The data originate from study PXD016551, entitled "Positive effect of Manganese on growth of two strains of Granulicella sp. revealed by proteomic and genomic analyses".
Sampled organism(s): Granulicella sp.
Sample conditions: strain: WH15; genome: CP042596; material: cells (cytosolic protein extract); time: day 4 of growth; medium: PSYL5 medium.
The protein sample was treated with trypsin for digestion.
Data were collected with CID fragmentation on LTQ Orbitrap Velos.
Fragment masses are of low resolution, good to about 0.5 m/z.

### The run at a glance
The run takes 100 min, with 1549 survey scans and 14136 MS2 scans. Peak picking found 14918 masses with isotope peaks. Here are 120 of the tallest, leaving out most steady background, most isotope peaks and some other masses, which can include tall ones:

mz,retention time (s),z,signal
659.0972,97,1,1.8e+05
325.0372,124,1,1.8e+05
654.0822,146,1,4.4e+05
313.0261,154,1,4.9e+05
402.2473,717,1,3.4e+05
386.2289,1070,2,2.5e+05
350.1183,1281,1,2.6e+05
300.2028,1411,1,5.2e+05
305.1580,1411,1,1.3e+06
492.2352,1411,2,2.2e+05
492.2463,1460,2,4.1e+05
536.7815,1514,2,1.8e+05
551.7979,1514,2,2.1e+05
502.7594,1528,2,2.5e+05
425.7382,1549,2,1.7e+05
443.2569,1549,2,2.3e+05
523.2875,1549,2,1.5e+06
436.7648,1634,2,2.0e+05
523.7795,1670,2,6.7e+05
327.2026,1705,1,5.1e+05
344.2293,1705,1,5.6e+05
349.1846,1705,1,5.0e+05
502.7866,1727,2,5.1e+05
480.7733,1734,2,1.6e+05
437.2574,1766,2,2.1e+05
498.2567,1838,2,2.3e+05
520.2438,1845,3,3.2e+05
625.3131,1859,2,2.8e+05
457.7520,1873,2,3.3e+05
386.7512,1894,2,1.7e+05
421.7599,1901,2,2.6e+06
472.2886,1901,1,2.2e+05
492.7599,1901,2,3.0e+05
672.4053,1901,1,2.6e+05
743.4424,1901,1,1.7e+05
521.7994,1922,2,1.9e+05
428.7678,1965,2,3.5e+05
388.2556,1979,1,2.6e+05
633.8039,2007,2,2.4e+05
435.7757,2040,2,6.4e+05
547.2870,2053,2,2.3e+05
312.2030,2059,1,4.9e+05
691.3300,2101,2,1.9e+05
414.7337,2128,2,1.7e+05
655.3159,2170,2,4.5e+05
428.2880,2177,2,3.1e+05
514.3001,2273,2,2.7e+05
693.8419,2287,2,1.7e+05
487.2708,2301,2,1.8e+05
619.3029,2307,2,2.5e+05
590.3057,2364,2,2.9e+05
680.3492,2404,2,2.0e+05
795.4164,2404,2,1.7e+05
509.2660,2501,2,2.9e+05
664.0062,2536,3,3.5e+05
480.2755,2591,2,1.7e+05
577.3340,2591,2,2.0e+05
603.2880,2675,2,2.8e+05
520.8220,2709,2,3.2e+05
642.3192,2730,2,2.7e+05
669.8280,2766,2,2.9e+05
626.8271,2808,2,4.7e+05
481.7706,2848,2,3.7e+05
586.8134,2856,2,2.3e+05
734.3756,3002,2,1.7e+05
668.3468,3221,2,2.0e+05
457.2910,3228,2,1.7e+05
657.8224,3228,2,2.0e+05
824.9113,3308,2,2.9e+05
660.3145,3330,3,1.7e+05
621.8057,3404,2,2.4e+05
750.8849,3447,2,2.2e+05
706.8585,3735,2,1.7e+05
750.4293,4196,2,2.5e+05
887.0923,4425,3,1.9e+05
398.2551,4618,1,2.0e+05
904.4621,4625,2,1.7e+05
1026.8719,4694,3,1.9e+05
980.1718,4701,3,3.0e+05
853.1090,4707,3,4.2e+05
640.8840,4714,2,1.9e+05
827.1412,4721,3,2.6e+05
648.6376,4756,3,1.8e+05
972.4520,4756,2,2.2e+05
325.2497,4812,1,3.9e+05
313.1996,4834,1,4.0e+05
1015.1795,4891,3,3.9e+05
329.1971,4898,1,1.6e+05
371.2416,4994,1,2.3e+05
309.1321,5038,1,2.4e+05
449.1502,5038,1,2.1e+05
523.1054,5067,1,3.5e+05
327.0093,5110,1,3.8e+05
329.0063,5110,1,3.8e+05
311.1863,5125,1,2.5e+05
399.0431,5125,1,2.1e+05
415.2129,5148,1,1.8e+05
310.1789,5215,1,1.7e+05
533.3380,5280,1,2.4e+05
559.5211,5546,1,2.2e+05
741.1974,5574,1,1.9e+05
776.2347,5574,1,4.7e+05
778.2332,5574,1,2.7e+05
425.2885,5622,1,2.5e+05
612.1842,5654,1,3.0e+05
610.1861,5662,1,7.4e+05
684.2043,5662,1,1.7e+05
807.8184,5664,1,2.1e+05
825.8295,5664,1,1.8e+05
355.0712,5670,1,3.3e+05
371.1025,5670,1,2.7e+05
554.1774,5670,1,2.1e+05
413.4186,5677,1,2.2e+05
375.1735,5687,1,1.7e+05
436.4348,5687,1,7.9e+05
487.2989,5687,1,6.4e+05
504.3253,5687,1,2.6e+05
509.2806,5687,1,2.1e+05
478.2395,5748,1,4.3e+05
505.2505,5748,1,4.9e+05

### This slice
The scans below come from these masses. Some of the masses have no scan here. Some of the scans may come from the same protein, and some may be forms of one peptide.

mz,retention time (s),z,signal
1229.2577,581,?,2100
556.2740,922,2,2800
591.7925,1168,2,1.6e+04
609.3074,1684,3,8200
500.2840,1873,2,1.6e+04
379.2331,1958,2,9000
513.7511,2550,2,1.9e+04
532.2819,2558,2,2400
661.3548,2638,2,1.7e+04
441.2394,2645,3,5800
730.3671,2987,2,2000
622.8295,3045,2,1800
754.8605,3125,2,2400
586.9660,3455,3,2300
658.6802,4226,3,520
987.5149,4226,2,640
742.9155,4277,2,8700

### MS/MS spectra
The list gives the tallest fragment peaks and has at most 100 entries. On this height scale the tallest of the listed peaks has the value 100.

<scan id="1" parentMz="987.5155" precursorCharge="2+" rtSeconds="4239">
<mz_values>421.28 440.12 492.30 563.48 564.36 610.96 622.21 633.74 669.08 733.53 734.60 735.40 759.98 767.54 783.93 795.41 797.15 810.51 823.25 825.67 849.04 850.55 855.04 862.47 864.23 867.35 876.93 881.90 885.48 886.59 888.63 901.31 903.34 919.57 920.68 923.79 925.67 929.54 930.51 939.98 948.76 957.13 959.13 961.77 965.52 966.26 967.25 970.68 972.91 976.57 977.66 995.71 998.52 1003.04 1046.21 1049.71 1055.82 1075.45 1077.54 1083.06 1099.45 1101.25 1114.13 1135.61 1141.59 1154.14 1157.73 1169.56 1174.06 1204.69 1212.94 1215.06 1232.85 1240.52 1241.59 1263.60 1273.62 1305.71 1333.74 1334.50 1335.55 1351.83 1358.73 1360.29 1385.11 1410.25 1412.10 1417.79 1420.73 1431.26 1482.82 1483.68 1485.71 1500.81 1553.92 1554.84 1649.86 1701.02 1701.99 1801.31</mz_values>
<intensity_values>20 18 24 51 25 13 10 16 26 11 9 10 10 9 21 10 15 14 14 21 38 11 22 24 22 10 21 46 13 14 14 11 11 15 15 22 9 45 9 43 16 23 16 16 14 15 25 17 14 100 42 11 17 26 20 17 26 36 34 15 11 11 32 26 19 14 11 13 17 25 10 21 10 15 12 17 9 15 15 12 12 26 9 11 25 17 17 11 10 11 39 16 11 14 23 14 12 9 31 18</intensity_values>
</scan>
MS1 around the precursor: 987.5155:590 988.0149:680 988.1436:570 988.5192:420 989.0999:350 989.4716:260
Marked peaks: 421.28 (y3) | 492.30 (y4) | 563.48 (y5) | 564.36 (y5 M+1) | 733.53 (y7) | 862.47 (y8) | 881.90 (y17^2) | 919.57 (y9) | 976.57 (y10) | 977.66 (y10 M+1) | 998.52 (b9) | 1075.45 (y11) | 1204.69 (y12) | 1333.74 (y13) | 1482.82 (b15) | 1483.68 (b15 M+1) | 1553.92 (b16) | 1554.84 (b16 M+1) | 1701.02 (b17)
Possible sequences:
1) VILEGEEEVGGEGIAAFVR [99%]
From: Acetylornithine deacetylase (GRAN_0436, A0A4Q0T669, Granulicella sibirica)

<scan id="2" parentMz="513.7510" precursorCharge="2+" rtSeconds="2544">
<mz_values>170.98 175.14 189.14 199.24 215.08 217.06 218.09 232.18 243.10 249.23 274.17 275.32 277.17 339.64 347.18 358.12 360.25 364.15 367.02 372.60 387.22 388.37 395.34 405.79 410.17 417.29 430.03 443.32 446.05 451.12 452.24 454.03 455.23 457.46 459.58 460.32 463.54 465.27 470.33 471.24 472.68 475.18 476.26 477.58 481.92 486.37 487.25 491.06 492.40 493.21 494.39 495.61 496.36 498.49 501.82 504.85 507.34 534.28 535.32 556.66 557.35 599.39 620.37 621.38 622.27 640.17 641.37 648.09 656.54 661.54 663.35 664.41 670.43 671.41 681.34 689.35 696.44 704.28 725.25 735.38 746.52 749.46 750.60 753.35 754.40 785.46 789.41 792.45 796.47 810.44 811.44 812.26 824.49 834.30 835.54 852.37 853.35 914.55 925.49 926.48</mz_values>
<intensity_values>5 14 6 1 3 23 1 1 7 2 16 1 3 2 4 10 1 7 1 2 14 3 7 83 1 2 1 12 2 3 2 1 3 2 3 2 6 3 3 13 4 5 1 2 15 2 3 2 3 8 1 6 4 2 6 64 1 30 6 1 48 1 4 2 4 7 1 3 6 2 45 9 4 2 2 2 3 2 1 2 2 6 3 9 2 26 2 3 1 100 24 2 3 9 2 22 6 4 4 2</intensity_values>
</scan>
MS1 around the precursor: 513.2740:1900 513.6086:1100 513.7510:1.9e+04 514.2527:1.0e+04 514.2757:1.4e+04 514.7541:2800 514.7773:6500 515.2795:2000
Marked peaks: 175.14 (y1) | 189.14 (a2) | 217.06 (b2) | 274.17 (y2) | 364.15 (b3) | 387.22 (y3) | 388.37 (y3 M+1) | 405.79 (y6^2) | 475.18 (b4-18) | 476.26 (b4-18 M+1) | 493.21 (b4) | 494.39 (b4 M+1) | 504.85 (parent-18^2) | 534.28 (y4) | 535.32 (y4 M+1) | 622.27 (b5-18) | 640.17 (b5) | 641.37 (b5 M+1) | 663.35 (y5) | 664.41 (y5 M+1) | 735.38 (b6-18) | 753.35 (b6) | 754.40 (b6 M+1) | 792.45 (y6-18) | 810.44 (y6) | 811.44 (y6 M+1) | 834.30 (b7-18) | 852.37 (b7) | 853.35 (b7 M+1) | 925.49 (y7) | 926.48 (y7 M+1)
Possible sequences:
1) TDFEM(ox)IVR [99%]
From: NADH-quinone oxidoreductase subunit G (HDF16_003650, A0A7W7ZFL4, Granulicella aggregans)

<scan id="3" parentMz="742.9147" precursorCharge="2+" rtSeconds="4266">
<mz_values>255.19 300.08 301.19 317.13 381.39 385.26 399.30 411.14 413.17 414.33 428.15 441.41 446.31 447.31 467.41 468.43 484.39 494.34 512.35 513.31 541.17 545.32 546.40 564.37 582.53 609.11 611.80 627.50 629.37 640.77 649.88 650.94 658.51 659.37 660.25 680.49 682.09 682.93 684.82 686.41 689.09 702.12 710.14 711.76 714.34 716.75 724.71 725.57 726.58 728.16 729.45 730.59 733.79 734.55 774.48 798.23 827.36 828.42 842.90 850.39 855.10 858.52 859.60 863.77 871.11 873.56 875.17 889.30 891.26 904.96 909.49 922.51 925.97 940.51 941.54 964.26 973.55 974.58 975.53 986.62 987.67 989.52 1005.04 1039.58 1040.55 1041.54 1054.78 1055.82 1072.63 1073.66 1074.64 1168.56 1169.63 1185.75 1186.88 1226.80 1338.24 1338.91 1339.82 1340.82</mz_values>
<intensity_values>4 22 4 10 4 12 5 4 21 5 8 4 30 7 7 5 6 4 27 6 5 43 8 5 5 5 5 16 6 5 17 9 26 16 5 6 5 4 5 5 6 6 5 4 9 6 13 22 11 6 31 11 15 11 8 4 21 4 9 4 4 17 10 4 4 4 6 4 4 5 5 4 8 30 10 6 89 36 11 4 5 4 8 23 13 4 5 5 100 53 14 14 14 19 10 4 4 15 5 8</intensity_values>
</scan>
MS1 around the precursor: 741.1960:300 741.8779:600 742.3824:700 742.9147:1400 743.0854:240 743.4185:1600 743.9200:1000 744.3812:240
Marked peaks: 300.08 (b3) | 317.13 (y3) | 385.26 (a4) | 413.17 (b4) | 414.33 (b4 M+1) | 446.31 (y4) | 447.31 (y4 M+1) | 484.39 (a5) | 494.34 (b5-18) | 512.35 (b5) | 513.31 (b5 M+1) | 545.32 (y5) | 546.40 (y5 M+1) | 627.50 (b6) | 649.88 (y12^2) | 658.51 (y6) | 714.34 (y13^2) | 729.45 (y7) | 730.59 (y7 M+1) | 733.79 (parent-18^2) | 827.36 (b8) | 828.42 (b8 M+1) | 858.52 (y8) | 859.60 (y8 M+1) | 922.51 (b9-18) | 940.51 (b9) | 941.54 (b9 M+1) | 973.55 (y9) | 974.58 (y9 M+1) | 1039.58 (b10) | 1040.55 (b10 M+1) | 1072.63 (y10) | 1073.66 (y10 M+1) | 1168.56 (b11) | 1185.75 (y11) | 1186.88 (y11 M+1)
Possible sequences:
1) GELIVDEALVEGLK [99%]
From: D-3-phosphoglycerate dehydrogenase (HDF16_003159, A0A7W8E5R0, Granulicella aggregans)

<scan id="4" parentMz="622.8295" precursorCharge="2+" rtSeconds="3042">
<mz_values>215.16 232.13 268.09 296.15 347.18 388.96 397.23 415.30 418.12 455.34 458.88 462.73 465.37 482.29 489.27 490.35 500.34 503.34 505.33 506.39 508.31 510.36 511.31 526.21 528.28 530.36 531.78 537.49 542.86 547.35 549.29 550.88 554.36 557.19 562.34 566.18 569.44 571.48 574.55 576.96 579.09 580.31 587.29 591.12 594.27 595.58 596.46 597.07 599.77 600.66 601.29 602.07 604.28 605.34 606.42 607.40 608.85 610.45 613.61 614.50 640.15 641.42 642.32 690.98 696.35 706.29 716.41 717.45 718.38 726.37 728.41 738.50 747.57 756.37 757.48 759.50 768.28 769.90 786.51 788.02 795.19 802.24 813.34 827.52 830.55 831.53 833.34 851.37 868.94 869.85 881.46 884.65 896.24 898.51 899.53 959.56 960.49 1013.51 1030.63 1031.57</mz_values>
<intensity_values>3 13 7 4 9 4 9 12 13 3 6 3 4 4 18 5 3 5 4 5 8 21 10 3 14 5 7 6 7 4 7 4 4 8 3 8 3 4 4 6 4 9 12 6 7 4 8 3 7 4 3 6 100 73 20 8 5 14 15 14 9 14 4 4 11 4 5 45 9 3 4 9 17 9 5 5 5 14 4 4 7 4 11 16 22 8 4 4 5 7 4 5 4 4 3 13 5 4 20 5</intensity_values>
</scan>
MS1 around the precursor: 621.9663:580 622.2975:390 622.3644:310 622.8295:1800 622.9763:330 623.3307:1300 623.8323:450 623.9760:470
Marked peaks: 232.13 (y2) | 347.18 (y3) | 397.23 (b4-18) | 415.30 (b4) | 418.12 (y4) | 489.27 (y5) | 490.35 (y5 M+1) | 500.34 (a5) | 510.36 (b5-18) | 528.28 (b5) | 587.29 (y6-17) | 604.28 (y6) | 641.42 (b6) | 642.32 (b6 M+1) | 717.45 (y7) | 718.38 (y7 M+1) | 738.50 (b7-18) | 756.37 (b7) | 757.48 (b7 M+1) | 813.34 (y8-17) | 827.52 (b8) | 830.55 (y8) | 831.53 (y8 M+1) | 898.51 (b9) | 959.56 (y9) | 960.49 (y9 M+1) | 1030.63 (y10) | 1031.57 (y10 M+1)
Possible sequences:
1) LTAELLDAAN(deam)GR [99%]
From: Small ribosomal subunit protein uS7 (rpsG, A0A7W7ZAM0, Granulicella aggregans)

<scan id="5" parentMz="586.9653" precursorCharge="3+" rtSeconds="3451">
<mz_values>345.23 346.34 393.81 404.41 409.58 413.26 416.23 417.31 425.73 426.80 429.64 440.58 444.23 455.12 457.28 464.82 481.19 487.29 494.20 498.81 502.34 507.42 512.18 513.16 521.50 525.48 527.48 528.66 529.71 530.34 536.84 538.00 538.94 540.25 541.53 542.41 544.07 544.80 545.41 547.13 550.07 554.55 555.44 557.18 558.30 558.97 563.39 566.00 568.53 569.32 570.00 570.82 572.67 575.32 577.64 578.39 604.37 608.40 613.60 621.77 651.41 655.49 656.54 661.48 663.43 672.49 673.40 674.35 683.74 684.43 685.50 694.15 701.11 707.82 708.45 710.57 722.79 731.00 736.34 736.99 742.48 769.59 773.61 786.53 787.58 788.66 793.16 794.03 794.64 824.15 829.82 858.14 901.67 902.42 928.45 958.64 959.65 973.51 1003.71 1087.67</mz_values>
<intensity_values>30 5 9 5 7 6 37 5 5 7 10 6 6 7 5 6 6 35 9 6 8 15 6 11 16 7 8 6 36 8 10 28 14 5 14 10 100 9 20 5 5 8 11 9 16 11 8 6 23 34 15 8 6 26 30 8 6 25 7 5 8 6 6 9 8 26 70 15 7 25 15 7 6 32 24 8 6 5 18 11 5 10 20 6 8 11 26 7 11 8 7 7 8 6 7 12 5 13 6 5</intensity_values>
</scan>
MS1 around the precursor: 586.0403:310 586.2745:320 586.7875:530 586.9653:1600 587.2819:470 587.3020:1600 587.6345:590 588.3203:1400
Marked peaks: no assignments
Possible sequences: unknown

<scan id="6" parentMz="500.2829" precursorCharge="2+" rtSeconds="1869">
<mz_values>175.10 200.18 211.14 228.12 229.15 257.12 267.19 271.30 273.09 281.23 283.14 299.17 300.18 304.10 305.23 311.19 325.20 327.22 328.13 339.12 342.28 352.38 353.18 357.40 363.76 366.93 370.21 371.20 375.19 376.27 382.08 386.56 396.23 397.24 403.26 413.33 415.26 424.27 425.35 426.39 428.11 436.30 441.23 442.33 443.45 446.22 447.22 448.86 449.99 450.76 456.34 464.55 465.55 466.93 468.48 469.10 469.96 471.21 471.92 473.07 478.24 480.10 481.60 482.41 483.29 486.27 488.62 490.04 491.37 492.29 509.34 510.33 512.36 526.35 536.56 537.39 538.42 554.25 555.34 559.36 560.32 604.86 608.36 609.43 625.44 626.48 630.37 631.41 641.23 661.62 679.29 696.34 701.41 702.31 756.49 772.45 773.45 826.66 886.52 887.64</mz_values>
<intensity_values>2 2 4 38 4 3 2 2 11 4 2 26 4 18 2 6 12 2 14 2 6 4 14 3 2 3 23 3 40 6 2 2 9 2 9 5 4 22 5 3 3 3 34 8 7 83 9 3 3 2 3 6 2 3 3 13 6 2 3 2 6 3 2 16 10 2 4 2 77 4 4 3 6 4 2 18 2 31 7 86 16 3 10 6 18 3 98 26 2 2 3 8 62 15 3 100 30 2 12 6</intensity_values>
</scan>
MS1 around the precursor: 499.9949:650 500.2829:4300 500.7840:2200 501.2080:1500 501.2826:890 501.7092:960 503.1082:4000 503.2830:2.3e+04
Marked peaks: no assignments
Possible sequences: no confident match

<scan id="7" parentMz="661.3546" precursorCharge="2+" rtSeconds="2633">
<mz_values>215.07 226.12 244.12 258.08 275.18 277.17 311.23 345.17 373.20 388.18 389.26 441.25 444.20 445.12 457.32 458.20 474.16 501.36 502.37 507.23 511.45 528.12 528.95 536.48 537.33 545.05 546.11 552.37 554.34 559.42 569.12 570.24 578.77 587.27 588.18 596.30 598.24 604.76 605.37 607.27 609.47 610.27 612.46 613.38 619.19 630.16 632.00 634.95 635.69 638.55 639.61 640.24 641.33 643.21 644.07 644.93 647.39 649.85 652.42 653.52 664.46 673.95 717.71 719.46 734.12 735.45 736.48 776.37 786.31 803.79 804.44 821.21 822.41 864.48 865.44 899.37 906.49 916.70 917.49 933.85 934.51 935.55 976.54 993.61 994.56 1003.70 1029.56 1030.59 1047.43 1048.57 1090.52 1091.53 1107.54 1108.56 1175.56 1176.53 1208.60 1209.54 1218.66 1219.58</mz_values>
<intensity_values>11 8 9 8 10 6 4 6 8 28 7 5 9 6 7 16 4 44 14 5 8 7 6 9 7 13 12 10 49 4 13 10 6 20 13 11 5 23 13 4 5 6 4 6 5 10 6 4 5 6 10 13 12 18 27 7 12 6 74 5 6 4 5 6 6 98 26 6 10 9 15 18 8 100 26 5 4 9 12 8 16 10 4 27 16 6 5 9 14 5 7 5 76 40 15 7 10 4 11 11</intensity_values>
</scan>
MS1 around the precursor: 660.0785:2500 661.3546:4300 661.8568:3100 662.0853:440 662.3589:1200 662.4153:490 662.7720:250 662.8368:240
Marked peaks: 215.07 (b2) | 258.08 (y2-17) | 275.18 (y2) | 311.23 (b3-18) | 388.18 (y3) | 389.26 (y3 M+1) | 441.25 (b4-17) | 458.20 (b4) | 501.36 (y4) | 502.37 (y4 M+1) | 554.34 (y9^2) | 587.27 (b5) | 604.76 (y10^2) | 640.24 (b6-18) | 647.39 (y5-17) | 652.42 (parent-18^2) | 664.46 (y5) | 735.45 (y6) | 736.48 (y6 M+1) | 821.21 (b7) | 822.41 (b7 M+1) | 864.48 (y7) | 865.44 (y7 M+1) | 906.49 (a8) | 917.49 (b8-17) | 934.51 (b8) | 935.55 (b8 M+1) | 976.54 (y8-17) | 993.61 (y8) | 994.56 (y8 M+1) | 1029.56 (b9-18) | 1030.59 (b9-17) | 1047.43 (b9) | 1048.57 (b9 M+1) | 1090.52 (y9-17) | 1091.53 (y9-17 M+1) | 1107.54 (y9) | 1108.56 (y9 M+1) | 1175.56 (b10) | 1176.53 (b10 M+1) | 1208.60 (y10) | 1209.54 (y10 M+1)
Possible sequences:
1) LTNEEAYLLQK [50%]
2) ITNEEAYLLQK [50%]
From: NADH-quinone oxidoreductase subunit G (HDF16_003650, A0A7W7ZFL4, Granulicella aggregans)

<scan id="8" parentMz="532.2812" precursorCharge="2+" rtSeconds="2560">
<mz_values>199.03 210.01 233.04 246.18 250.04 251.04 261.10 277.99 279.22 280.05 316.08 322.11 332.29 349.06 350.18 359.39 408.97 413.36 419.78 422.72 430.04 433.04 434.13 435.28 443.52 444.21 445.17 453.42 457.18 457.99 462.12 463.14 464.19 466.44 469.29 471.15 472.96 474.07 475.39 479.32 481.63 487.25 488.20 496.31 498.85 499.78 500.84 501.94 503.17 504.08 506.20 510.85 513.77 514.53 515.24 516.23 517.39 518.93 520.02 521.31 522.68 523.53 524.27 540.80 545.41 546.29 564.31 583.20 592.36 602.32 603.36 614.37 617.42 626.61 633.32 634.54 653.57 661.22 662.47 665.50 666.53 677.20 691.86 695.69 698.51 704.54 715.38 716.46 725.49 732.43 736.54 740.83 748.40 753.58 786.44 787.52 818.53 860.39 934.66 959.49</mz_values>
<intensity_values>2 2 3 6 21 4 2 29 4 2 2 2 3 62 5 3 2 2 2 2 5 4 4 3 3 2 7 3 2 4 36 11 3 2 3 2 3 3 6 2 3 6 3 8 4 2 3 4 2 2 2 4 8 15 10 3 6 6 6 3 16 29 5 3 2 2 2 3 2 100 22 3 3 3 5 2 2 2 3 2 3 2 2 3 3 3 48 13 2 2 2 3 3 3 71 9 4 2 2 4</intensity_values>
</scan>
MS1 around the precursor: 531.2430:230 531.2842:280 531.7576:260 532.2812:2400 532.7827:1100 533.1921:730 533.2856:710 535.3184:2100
Marked peaks: 246.18 (y2) | 250.04 (a2) | 261.10 (b2-17) | 277.99 (b2) | 349.06 (b3) | 350.18 (b3 M+1) | 444.21 (b4-18) | 445.17 (b4-17) | 462.12 (b4) | 463.14 (b4 M+1) | 523.53 (parent-18^2) | 602.32 (y6) | 603.36 (y6 M+1) | 715.38 (y7) | 716.46 (y7 M+1) | 786.44 (y8) | 787.52 (y8 M+1)
Possible sequences:
1) NYAIGDALAR [99%]
From: a variant or close relative of Leucine--tRNA ligase (leuS, A0A4Q0SZP8, Granulicella sibirica)

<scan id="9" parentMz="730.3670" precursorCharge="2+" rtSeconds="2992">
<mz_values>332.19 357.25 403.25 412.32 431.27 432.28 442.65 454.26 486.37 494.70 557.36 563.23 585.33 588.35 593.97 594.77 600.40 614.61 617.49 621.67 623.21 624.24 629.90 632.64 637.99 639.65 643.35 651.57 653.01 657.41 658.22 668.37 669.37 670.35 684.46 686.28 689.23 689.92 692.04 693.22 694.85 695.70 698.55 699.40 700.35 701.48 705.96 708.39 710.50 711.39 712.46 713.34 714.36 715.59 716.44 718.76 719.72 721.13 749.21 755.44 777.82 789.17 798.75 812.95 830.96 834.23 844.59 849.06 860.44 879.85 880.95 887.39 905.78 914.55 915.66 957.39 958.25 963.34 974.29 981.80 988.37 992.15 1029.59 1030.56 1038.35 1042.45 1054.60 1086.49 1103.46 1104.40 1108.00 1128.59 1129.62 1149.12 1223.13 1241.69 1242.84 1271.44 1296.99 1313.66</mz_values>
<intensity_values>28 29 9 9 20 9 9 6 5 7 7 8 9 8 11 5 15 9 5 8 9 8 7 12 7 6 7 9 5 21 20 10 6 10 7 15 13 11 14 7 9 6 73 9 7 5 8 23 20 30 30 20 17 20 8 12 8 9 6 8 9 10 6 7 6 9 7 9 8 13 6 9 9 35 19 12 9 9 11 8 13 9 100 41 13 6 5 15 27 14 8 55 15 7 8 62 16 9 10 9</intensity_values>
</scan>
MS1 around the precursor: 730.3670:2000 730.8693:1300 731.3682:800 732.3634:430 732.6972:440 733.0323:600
Marked peaks: 332.19 (b3) | 357.25 (y3) | 403.25 (a4) | 431.27 (b4) | 486.37 (y4) | 600.40 (y5) | 694.85 (y11^2) | 711.39 (y6-17) | 860.44 (b7) | 914.55 (y7) | 915.66 (y7 M+1) | 1029.59 (y8) | 1030.56 (y8 M+1) | 1086.49 (b9-17) | 1103.46 (b9) | 1104.40 (b9 M+1) | 1128.59 (y9) | 1129.62 (y9 M+1) | 1241.69 (y10) | 1242.84 (y10 M+1) | 1313.66 (b11)
Possible sequences:
1) AM(ox)IVDWQNEPIK [99%]
From: Large ribosomal subunit protein bL25 (rplY, A0A7W7ZCC3, Granulicella aggregans)

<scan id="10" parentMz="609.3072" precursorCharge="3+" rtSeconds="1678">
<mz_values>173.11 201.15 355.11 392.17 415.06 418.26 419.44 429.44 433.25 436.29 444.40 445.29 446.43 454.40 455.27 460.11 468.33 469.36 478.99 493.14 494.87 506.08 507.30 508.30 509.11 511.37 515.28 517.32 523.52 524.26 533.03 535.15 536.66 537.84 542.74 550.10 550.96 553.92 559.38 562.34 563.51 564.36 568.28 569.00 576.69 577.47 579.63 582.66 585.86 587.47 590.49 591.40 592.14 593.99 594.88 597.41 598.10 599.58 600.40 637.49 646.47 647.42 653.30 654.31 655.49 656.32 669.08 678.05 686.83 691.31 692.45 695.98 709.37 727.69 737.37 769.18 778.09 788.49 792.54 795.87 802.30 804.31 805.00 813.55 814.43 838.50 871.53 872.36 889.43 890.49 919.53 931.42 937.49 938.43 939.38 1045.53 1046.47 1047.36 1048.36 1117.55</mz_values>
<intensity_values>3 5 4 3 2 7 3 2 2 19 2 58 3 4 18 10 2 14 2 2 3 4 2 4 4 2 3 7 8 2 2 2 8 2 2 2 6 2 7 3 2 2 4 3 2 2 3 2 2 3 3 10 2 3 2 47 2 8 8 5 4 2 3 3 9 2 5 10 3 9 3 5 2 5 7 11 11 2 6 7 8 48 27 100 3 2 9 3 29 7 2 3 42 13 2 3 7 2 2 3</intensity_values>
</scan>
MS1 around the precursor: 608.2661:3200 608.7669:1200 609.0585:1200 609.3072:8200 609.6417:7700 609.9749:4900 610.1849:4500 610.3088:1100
Marked peaks: 173.11 (a2) | 201.15 (b2) | 418.26 (y3) | 419.44 (y3 M+1) | 436.29 (y8-18^2) | 445.29 (y8^2) | 455.27 (b5-17) | 460.11 (b9-18^2) | 469.36 (b9^2) | 494.87 (y9^2) | 517.32 (y4) | 655.49 (b13^2) | 678.05 (y12^2) | 691.31 (y6) | 692.45 (y6 M+1) | 769.18 (b15^2) | 778.09 (y14^2) | 804.31 (y15-18^2) | 813.55 (y15^2) | 838.50 (b8) | 889.43 (y8) | 890.49 (y8 M+1) | 937.49 (b9) | 938.43 (b9 M+1)
Possible sequences:
1) TVATVDHNVPTSSVQDR [99%]
From: 3-isopropylmalate dehydratase large subunit (leuC, A0A7W8E564, Granulicella aggregans)

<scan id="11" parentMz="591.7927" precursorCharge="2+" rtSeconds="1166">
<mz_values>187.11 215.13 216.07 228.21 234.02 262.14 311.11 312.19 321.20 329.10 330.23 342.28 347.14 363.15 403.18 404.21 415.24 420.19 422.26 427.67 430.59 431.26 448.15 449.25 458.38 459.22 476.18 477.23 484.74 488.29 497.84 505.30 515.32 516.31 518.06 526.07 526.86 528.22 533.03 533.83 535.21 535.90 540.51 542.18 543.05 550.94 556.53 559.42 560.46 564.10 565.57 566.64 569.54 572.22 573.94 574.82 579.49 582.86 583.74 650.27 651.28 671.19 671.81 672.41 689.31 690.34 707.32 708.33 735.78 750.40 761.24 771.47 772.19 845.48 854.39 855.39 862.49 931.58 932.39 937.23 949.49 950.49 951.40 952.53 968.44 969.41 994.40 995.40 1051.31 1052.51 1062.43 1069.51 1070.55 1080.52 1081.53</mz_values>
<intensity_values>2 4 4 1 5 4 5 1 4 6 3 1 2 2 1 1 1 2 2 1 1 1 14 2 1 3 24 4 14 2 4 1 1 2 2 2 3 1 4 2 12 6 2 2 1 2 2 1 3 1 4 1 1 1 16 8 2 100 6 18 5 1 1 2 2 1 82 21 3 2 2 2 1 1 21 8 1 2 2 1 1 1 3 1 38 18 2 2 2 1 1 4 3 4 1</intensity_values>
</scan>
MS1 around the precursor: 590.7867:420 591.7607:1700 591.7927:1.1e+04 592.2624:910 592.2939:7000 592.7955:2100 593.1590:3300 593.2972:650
Marked peaks: 215.13 (b2) | 234.02 (y2) | 311.11 (b3-18) | 321.20 (y3) | 329.10 (b3) | 422.26 (y4) | 448.15 (a4) | 459.22 (b4-17) | 476.18 (b4) | 477.23 (b4 M+1) | 484.74 (y10^2) | 516.31 (b5-17) | 535.21 (y11^2) | 582.86 (parent-18^2) | 650.27 (y7) | 651.28 (y7 M+1) | 707.32 (y8) | 708.33 (y8 M+1) | 854.39 (y9) | 855.39 (y9 M+1) | 951.40 (y10-17) | 952.53 (y10-17 M+1) | 968.44 (y10) | 969.41 (y10 M+1) | 1069.51 (y11) | 1070.55 (y11 M+1)
Possible sequences:
1) ITNFGGGNTSSK [99%]
From: Rhamnose utilization protein RhaD (Predicted bifunctional aldolase and dehydrogenase)/NAD(P)-dependent dehydrogenase (Short-subunit alcohol dehydrogenase family) (HDF16_003978, A0A7W8E6H7, Granulicella aggregans)

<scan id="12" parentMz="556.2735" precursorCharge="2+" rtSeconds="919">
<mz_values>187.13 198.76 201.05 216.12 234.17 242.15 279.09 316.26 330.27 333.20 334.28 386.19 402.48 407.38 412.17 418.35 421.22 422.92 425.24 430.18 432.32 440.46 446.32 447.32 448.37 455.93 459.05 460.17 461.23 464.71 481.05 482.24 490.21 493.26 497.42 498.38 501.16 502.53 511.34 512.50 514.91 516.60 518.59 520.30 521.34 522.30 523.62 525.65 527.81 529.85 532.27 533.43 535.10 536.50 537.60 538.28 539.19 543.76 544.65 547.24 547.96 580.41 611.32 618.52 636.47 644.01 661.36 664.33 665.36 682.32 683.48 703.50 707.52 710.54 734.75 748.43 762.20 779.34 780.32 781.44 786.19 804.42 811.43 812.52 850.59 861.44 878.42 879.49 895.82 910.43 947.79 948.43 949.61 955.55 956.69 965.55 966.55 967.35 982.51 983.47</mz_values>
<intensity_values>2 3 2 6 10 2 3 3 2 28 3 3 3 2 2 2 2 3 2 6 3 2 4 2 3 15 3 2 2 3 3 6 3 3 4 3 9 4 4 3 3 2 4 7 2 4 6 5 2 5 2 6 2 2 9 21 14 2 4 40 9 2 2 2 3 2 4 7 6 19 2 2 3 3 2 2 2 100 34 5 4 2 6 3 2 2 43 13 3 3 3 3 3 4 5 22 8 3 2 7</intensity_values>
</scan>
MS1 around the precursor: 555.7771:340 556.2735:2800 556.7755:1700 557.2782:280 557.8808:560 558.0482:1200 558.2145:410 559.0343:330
Marked peaks: 216.12 (y2-18) | 234.17 (y2) | 333.20 (y3) | 430.18 (b4) | 448.37 (y4) | 501.16 (b5) | 547.24 (parent-18^2) | 611.32 (y5) | 682.32 (y6) | 683.48 (y6 M+1) | 779.34 (b7) | 780.32 (b7 M+1) | 811.43 (y7) | 812.52 (y7 M+1) | 878.42 (b8) | 879.49 (b8 M+1) | 948.43 (b9-17) | 955.55 (y9) | 965.55 (b9) | 966.55 (b9 M+1)
Possible sequences:
1) RGSEAYDVSK [99%]
From: Rhamnose utilization protein RhaD (Predicted bifunctional aldolase and dehydrogenase)/NAD(P)-dependent dehydrogenase (Short-subunit alcohol dehydrogenase family) (HDF16_003978, A0A7W8E6H7, Granulicella aggregans)

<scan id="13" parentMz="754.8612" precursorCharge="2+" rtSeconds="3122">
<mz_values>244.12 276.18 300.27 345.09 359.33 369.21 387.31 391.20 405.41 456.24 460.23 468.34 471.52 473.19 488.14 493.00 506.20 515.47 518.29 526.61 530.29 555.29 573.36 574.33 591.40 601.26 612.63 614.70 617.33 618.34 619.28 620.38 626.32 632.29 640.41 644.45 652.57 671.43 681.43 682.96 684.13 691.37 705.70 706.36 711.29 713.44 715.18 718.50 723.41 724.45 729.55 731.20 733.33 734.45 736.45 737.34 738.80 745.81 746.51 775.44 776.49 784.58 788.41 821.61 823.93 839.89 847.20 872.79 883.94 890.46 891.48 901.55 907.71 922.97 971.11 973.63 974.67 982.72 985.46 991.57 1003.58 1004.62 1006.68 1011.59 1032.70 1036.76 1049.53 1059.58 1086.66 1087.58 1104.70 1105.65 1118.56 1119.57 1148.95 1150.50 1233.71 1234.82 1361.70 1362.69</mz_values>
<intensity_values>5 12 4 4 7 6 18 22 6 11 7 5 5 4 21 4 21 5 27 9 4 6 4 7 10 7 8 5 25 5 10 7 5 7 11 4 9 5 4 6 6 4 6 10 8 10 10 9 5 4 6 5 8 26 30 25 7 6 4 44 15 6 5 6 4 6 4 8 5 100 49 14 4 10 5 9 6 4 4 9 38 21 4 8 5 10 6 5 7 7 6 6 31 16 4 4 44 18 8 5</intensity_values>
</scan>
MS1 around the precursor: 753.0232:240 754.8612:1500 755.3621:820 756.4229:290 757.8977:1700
Marked peaks: no assignments
Possible sequences: not identified

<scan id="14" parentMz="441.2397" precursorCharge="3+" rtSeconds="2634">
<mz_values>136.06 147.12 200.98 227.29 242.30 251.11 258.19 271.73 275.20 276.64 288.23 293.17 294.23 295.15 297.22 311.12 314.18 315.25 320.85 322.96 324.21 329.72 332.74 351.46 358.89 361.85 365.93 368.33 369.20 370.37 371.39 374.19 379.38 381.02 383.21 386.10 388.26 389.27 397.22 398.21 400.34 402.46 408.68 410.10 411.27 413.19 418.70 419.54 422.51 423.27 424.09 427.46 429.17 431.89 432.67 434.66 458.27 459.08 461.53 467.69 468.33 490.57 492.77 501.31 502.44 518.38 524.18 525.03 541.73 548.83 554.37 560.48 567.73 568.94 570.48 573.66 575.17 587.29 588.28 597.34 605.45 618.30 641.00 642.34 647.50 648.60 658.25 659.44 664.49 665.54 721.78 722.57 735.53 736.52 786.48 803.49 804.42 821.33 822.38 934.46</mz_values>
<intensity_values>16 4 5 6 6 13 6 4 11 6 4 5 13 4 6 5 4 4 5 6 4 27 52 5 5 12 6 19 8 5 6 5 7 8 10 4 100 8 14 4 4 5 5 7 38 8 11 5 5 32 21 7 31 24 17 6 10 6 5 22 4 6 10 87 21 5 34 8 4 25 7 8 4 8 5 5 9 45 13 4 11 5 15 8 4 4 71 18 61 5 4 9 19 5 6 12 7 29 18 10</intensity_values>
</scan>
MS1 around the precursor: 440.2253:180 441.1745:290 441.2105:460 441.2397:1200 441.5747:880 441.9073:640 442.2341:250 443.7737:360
Marked peaks: 136.06 (imm. Y) | 147.12 (y1) | 258.19 (y2-17) | 275.20 (y2) | 294.23 (b5^2) | 329.72 (b6^2) | 332.74 (y5^2) | 368.33 (y6^2) | 388.26 (y3) | 389.27 (y3 M+1) | 411.27 (b7^2) | 458.27 (b4) | 467.69 (b8^2) | 501.31 (y4) | 502.44 (y4 M+1) | 524.18 (b9^2) | 554.37 (y9^2) | 587.29 (b5) | 658.25 (b6) | 659.44 (b6 M+1) | 664.49 (y5) | 665.54 (y5 M+1) | 735.53 (y6) | 736.52 (y6 M+1) | 821.33 (b7) | 822.38 (b7 M+1) | 934.46 (b8)
Possible sequences:
1) LTNEEAYLLQK [50%]
2) ITNEEAYLLQK [50%]
From: NADH-quinone oxidoreductase subunit G (HDF16_003650, A0A7W7ZFL4, Granulicella aggregans)

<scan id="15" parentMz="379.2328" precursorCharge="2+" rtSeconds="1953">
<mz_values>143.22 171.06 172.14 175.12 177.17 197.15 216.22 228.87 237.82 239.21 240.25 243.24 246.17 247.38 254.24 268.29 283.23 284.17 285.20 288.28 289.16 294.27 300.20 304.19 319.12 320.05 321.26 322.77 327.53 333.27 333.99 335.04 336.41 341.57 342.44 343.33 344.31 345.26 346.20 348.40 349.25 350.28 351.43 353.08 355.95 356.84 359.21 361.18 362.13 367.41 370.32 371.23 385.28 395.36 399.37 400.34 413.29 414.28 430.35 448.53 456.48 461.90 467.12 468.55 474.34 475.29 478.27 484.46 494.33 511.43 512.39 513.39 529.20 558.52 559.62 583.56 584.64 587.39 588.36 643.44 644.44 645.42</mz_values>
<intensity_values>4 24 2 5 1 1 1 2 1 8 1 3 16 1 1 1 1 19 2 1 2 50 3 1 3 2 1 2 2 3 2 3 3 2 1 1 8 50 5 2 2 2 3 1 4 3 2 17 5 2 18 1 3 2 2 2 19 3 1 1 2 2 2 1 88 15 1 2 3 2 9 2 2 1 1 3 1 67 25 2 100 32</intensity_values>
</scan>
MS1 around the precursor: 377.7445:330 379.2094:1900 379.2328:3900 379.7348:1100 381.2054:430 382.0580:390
Marked peaks: 143.22 (a2) | 171.06 (b2) | 175.12 (y1) | 246.17 (y2) | 284.17 (b3) | 294.27 (y5^2) | 345.26 (y3) | 370.32 (parent-18^2) | 385.28 (a4) | 395.36 (b4-18) | 413.29 (b4) | 414.28 (b4 M+1) | 474.34 (y4) | 475.29 (y4 M+1) | 494.33 (b5-18) | 512.39 (b5) | 513.39 (b5 M+1) | 587.39 (y5) | 588.36 (y5 M+1) | 644.44 (y6) | 645.42 (y6 M+1)
Possible sequences:
1) IGLEVAR [99%]
From: D-3-phosphoglycerate dehydrogenase (HDF16_003159, A0A7W8E5R0, Granulicella aggregans)

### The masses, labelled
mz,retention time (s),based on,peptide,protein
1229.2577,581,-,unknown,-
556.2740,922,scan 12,RGSEAYDVSK,Rhamnose utilization protein RhaD (Predicted bifunctional aldolase and dehydrogenase)/NAD(P)-dependent dehydrogenase (Short-subunit alcohol dehydrogenase family) (A0A7W8E6H7)
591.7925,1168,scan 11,ITNFGGGNTSSK,Rhamnose utilization protein RhaD (Predicted bifunctional aldolase and dehydrogenase)/NAD(P)-dependent dehydrogenase (Short-subunit alcohol dehydrogenase family) (A0A7W8E6H7)
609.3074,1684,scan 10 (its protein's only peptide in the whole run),TVATVDHNVPTSSVQDR,leuC (rests on one peptide)
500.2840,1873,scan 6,unknown,-
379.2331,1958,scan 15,IGLEVAR,D-3-phosphoglycerate dehydrogenase (A0A7W8E5R0)
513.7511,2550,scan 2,TDFEM(ox)IVR,NADH-quinone oxidoreductase subunit G (A0A7W7ZFL4)
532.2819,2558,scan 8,NYAIGDALAR,a variant or close relative of leuS
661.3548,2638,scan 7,LTNEEAYLLQK (I or L uncertain),NADH-quinone oxidoreductase subunit G (A0A7W7ZFL4)
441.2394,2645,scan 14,LTNEEAYLLQK (I or L uncertain),NADH-quinone oxidoreductase subunit G (A0A7W7ZFL4)
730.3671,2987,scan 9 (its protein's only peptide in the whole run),AM(ox)IVDWQNEPIK,rplY (rests on one peptide)
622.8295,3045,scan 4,LTAELLDAAN(deam)GR,rpsG
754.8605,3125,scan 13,unknown,-
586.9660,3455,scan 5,unknown,-
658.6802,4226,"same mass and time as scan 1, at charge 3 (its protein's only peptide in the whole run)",VILEGEEEVGGEGIAAFVR,Acetylornithine deacetylase (A0A4Q0T669) (rests on one peptide)
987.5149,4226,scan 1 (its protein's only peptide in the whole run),VILEGEEEVGGEGIAAFVR,Acetylornithine deacetylase (A0A4Q0T669) (rests on one peptide)
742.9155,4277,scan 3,GELIVDEALVEGLK,D-3-phosphoglycerate dehydrogenase (A0A7W8E5R0)

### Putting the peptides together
- Scans 2, 7 and 14: 2 peptides of NADH-quinone oxidoreductase subunit G (HDF16_003650, A0A7W7ZFL4, Granulicella aggregans). These scans cover residues 335-345 and 649-656 of its 798 residues.
- Scans 3 and 15: 2 peptides of D-3-phosphoglycerate dehydrogenase (HDF16_003159, A0A7W8E5R0, Granulicella aggregans). These scans cover residues 150-156 and 231-244 of its 539 residues.
- Scans 11 and 12: 2 peptides of Rhamnose utilization protein RhaD (Predicted bifunctional aldolase and dehydrogenase)/NAD(P)-dependent dehydrogenase (Short-subunit alcohol dehydrogenase family) (HDF16_003978, A0A7W8E6H7, Granulicella aggregans). These scans cover residues 42-53 and 612-621 of its 736 residues.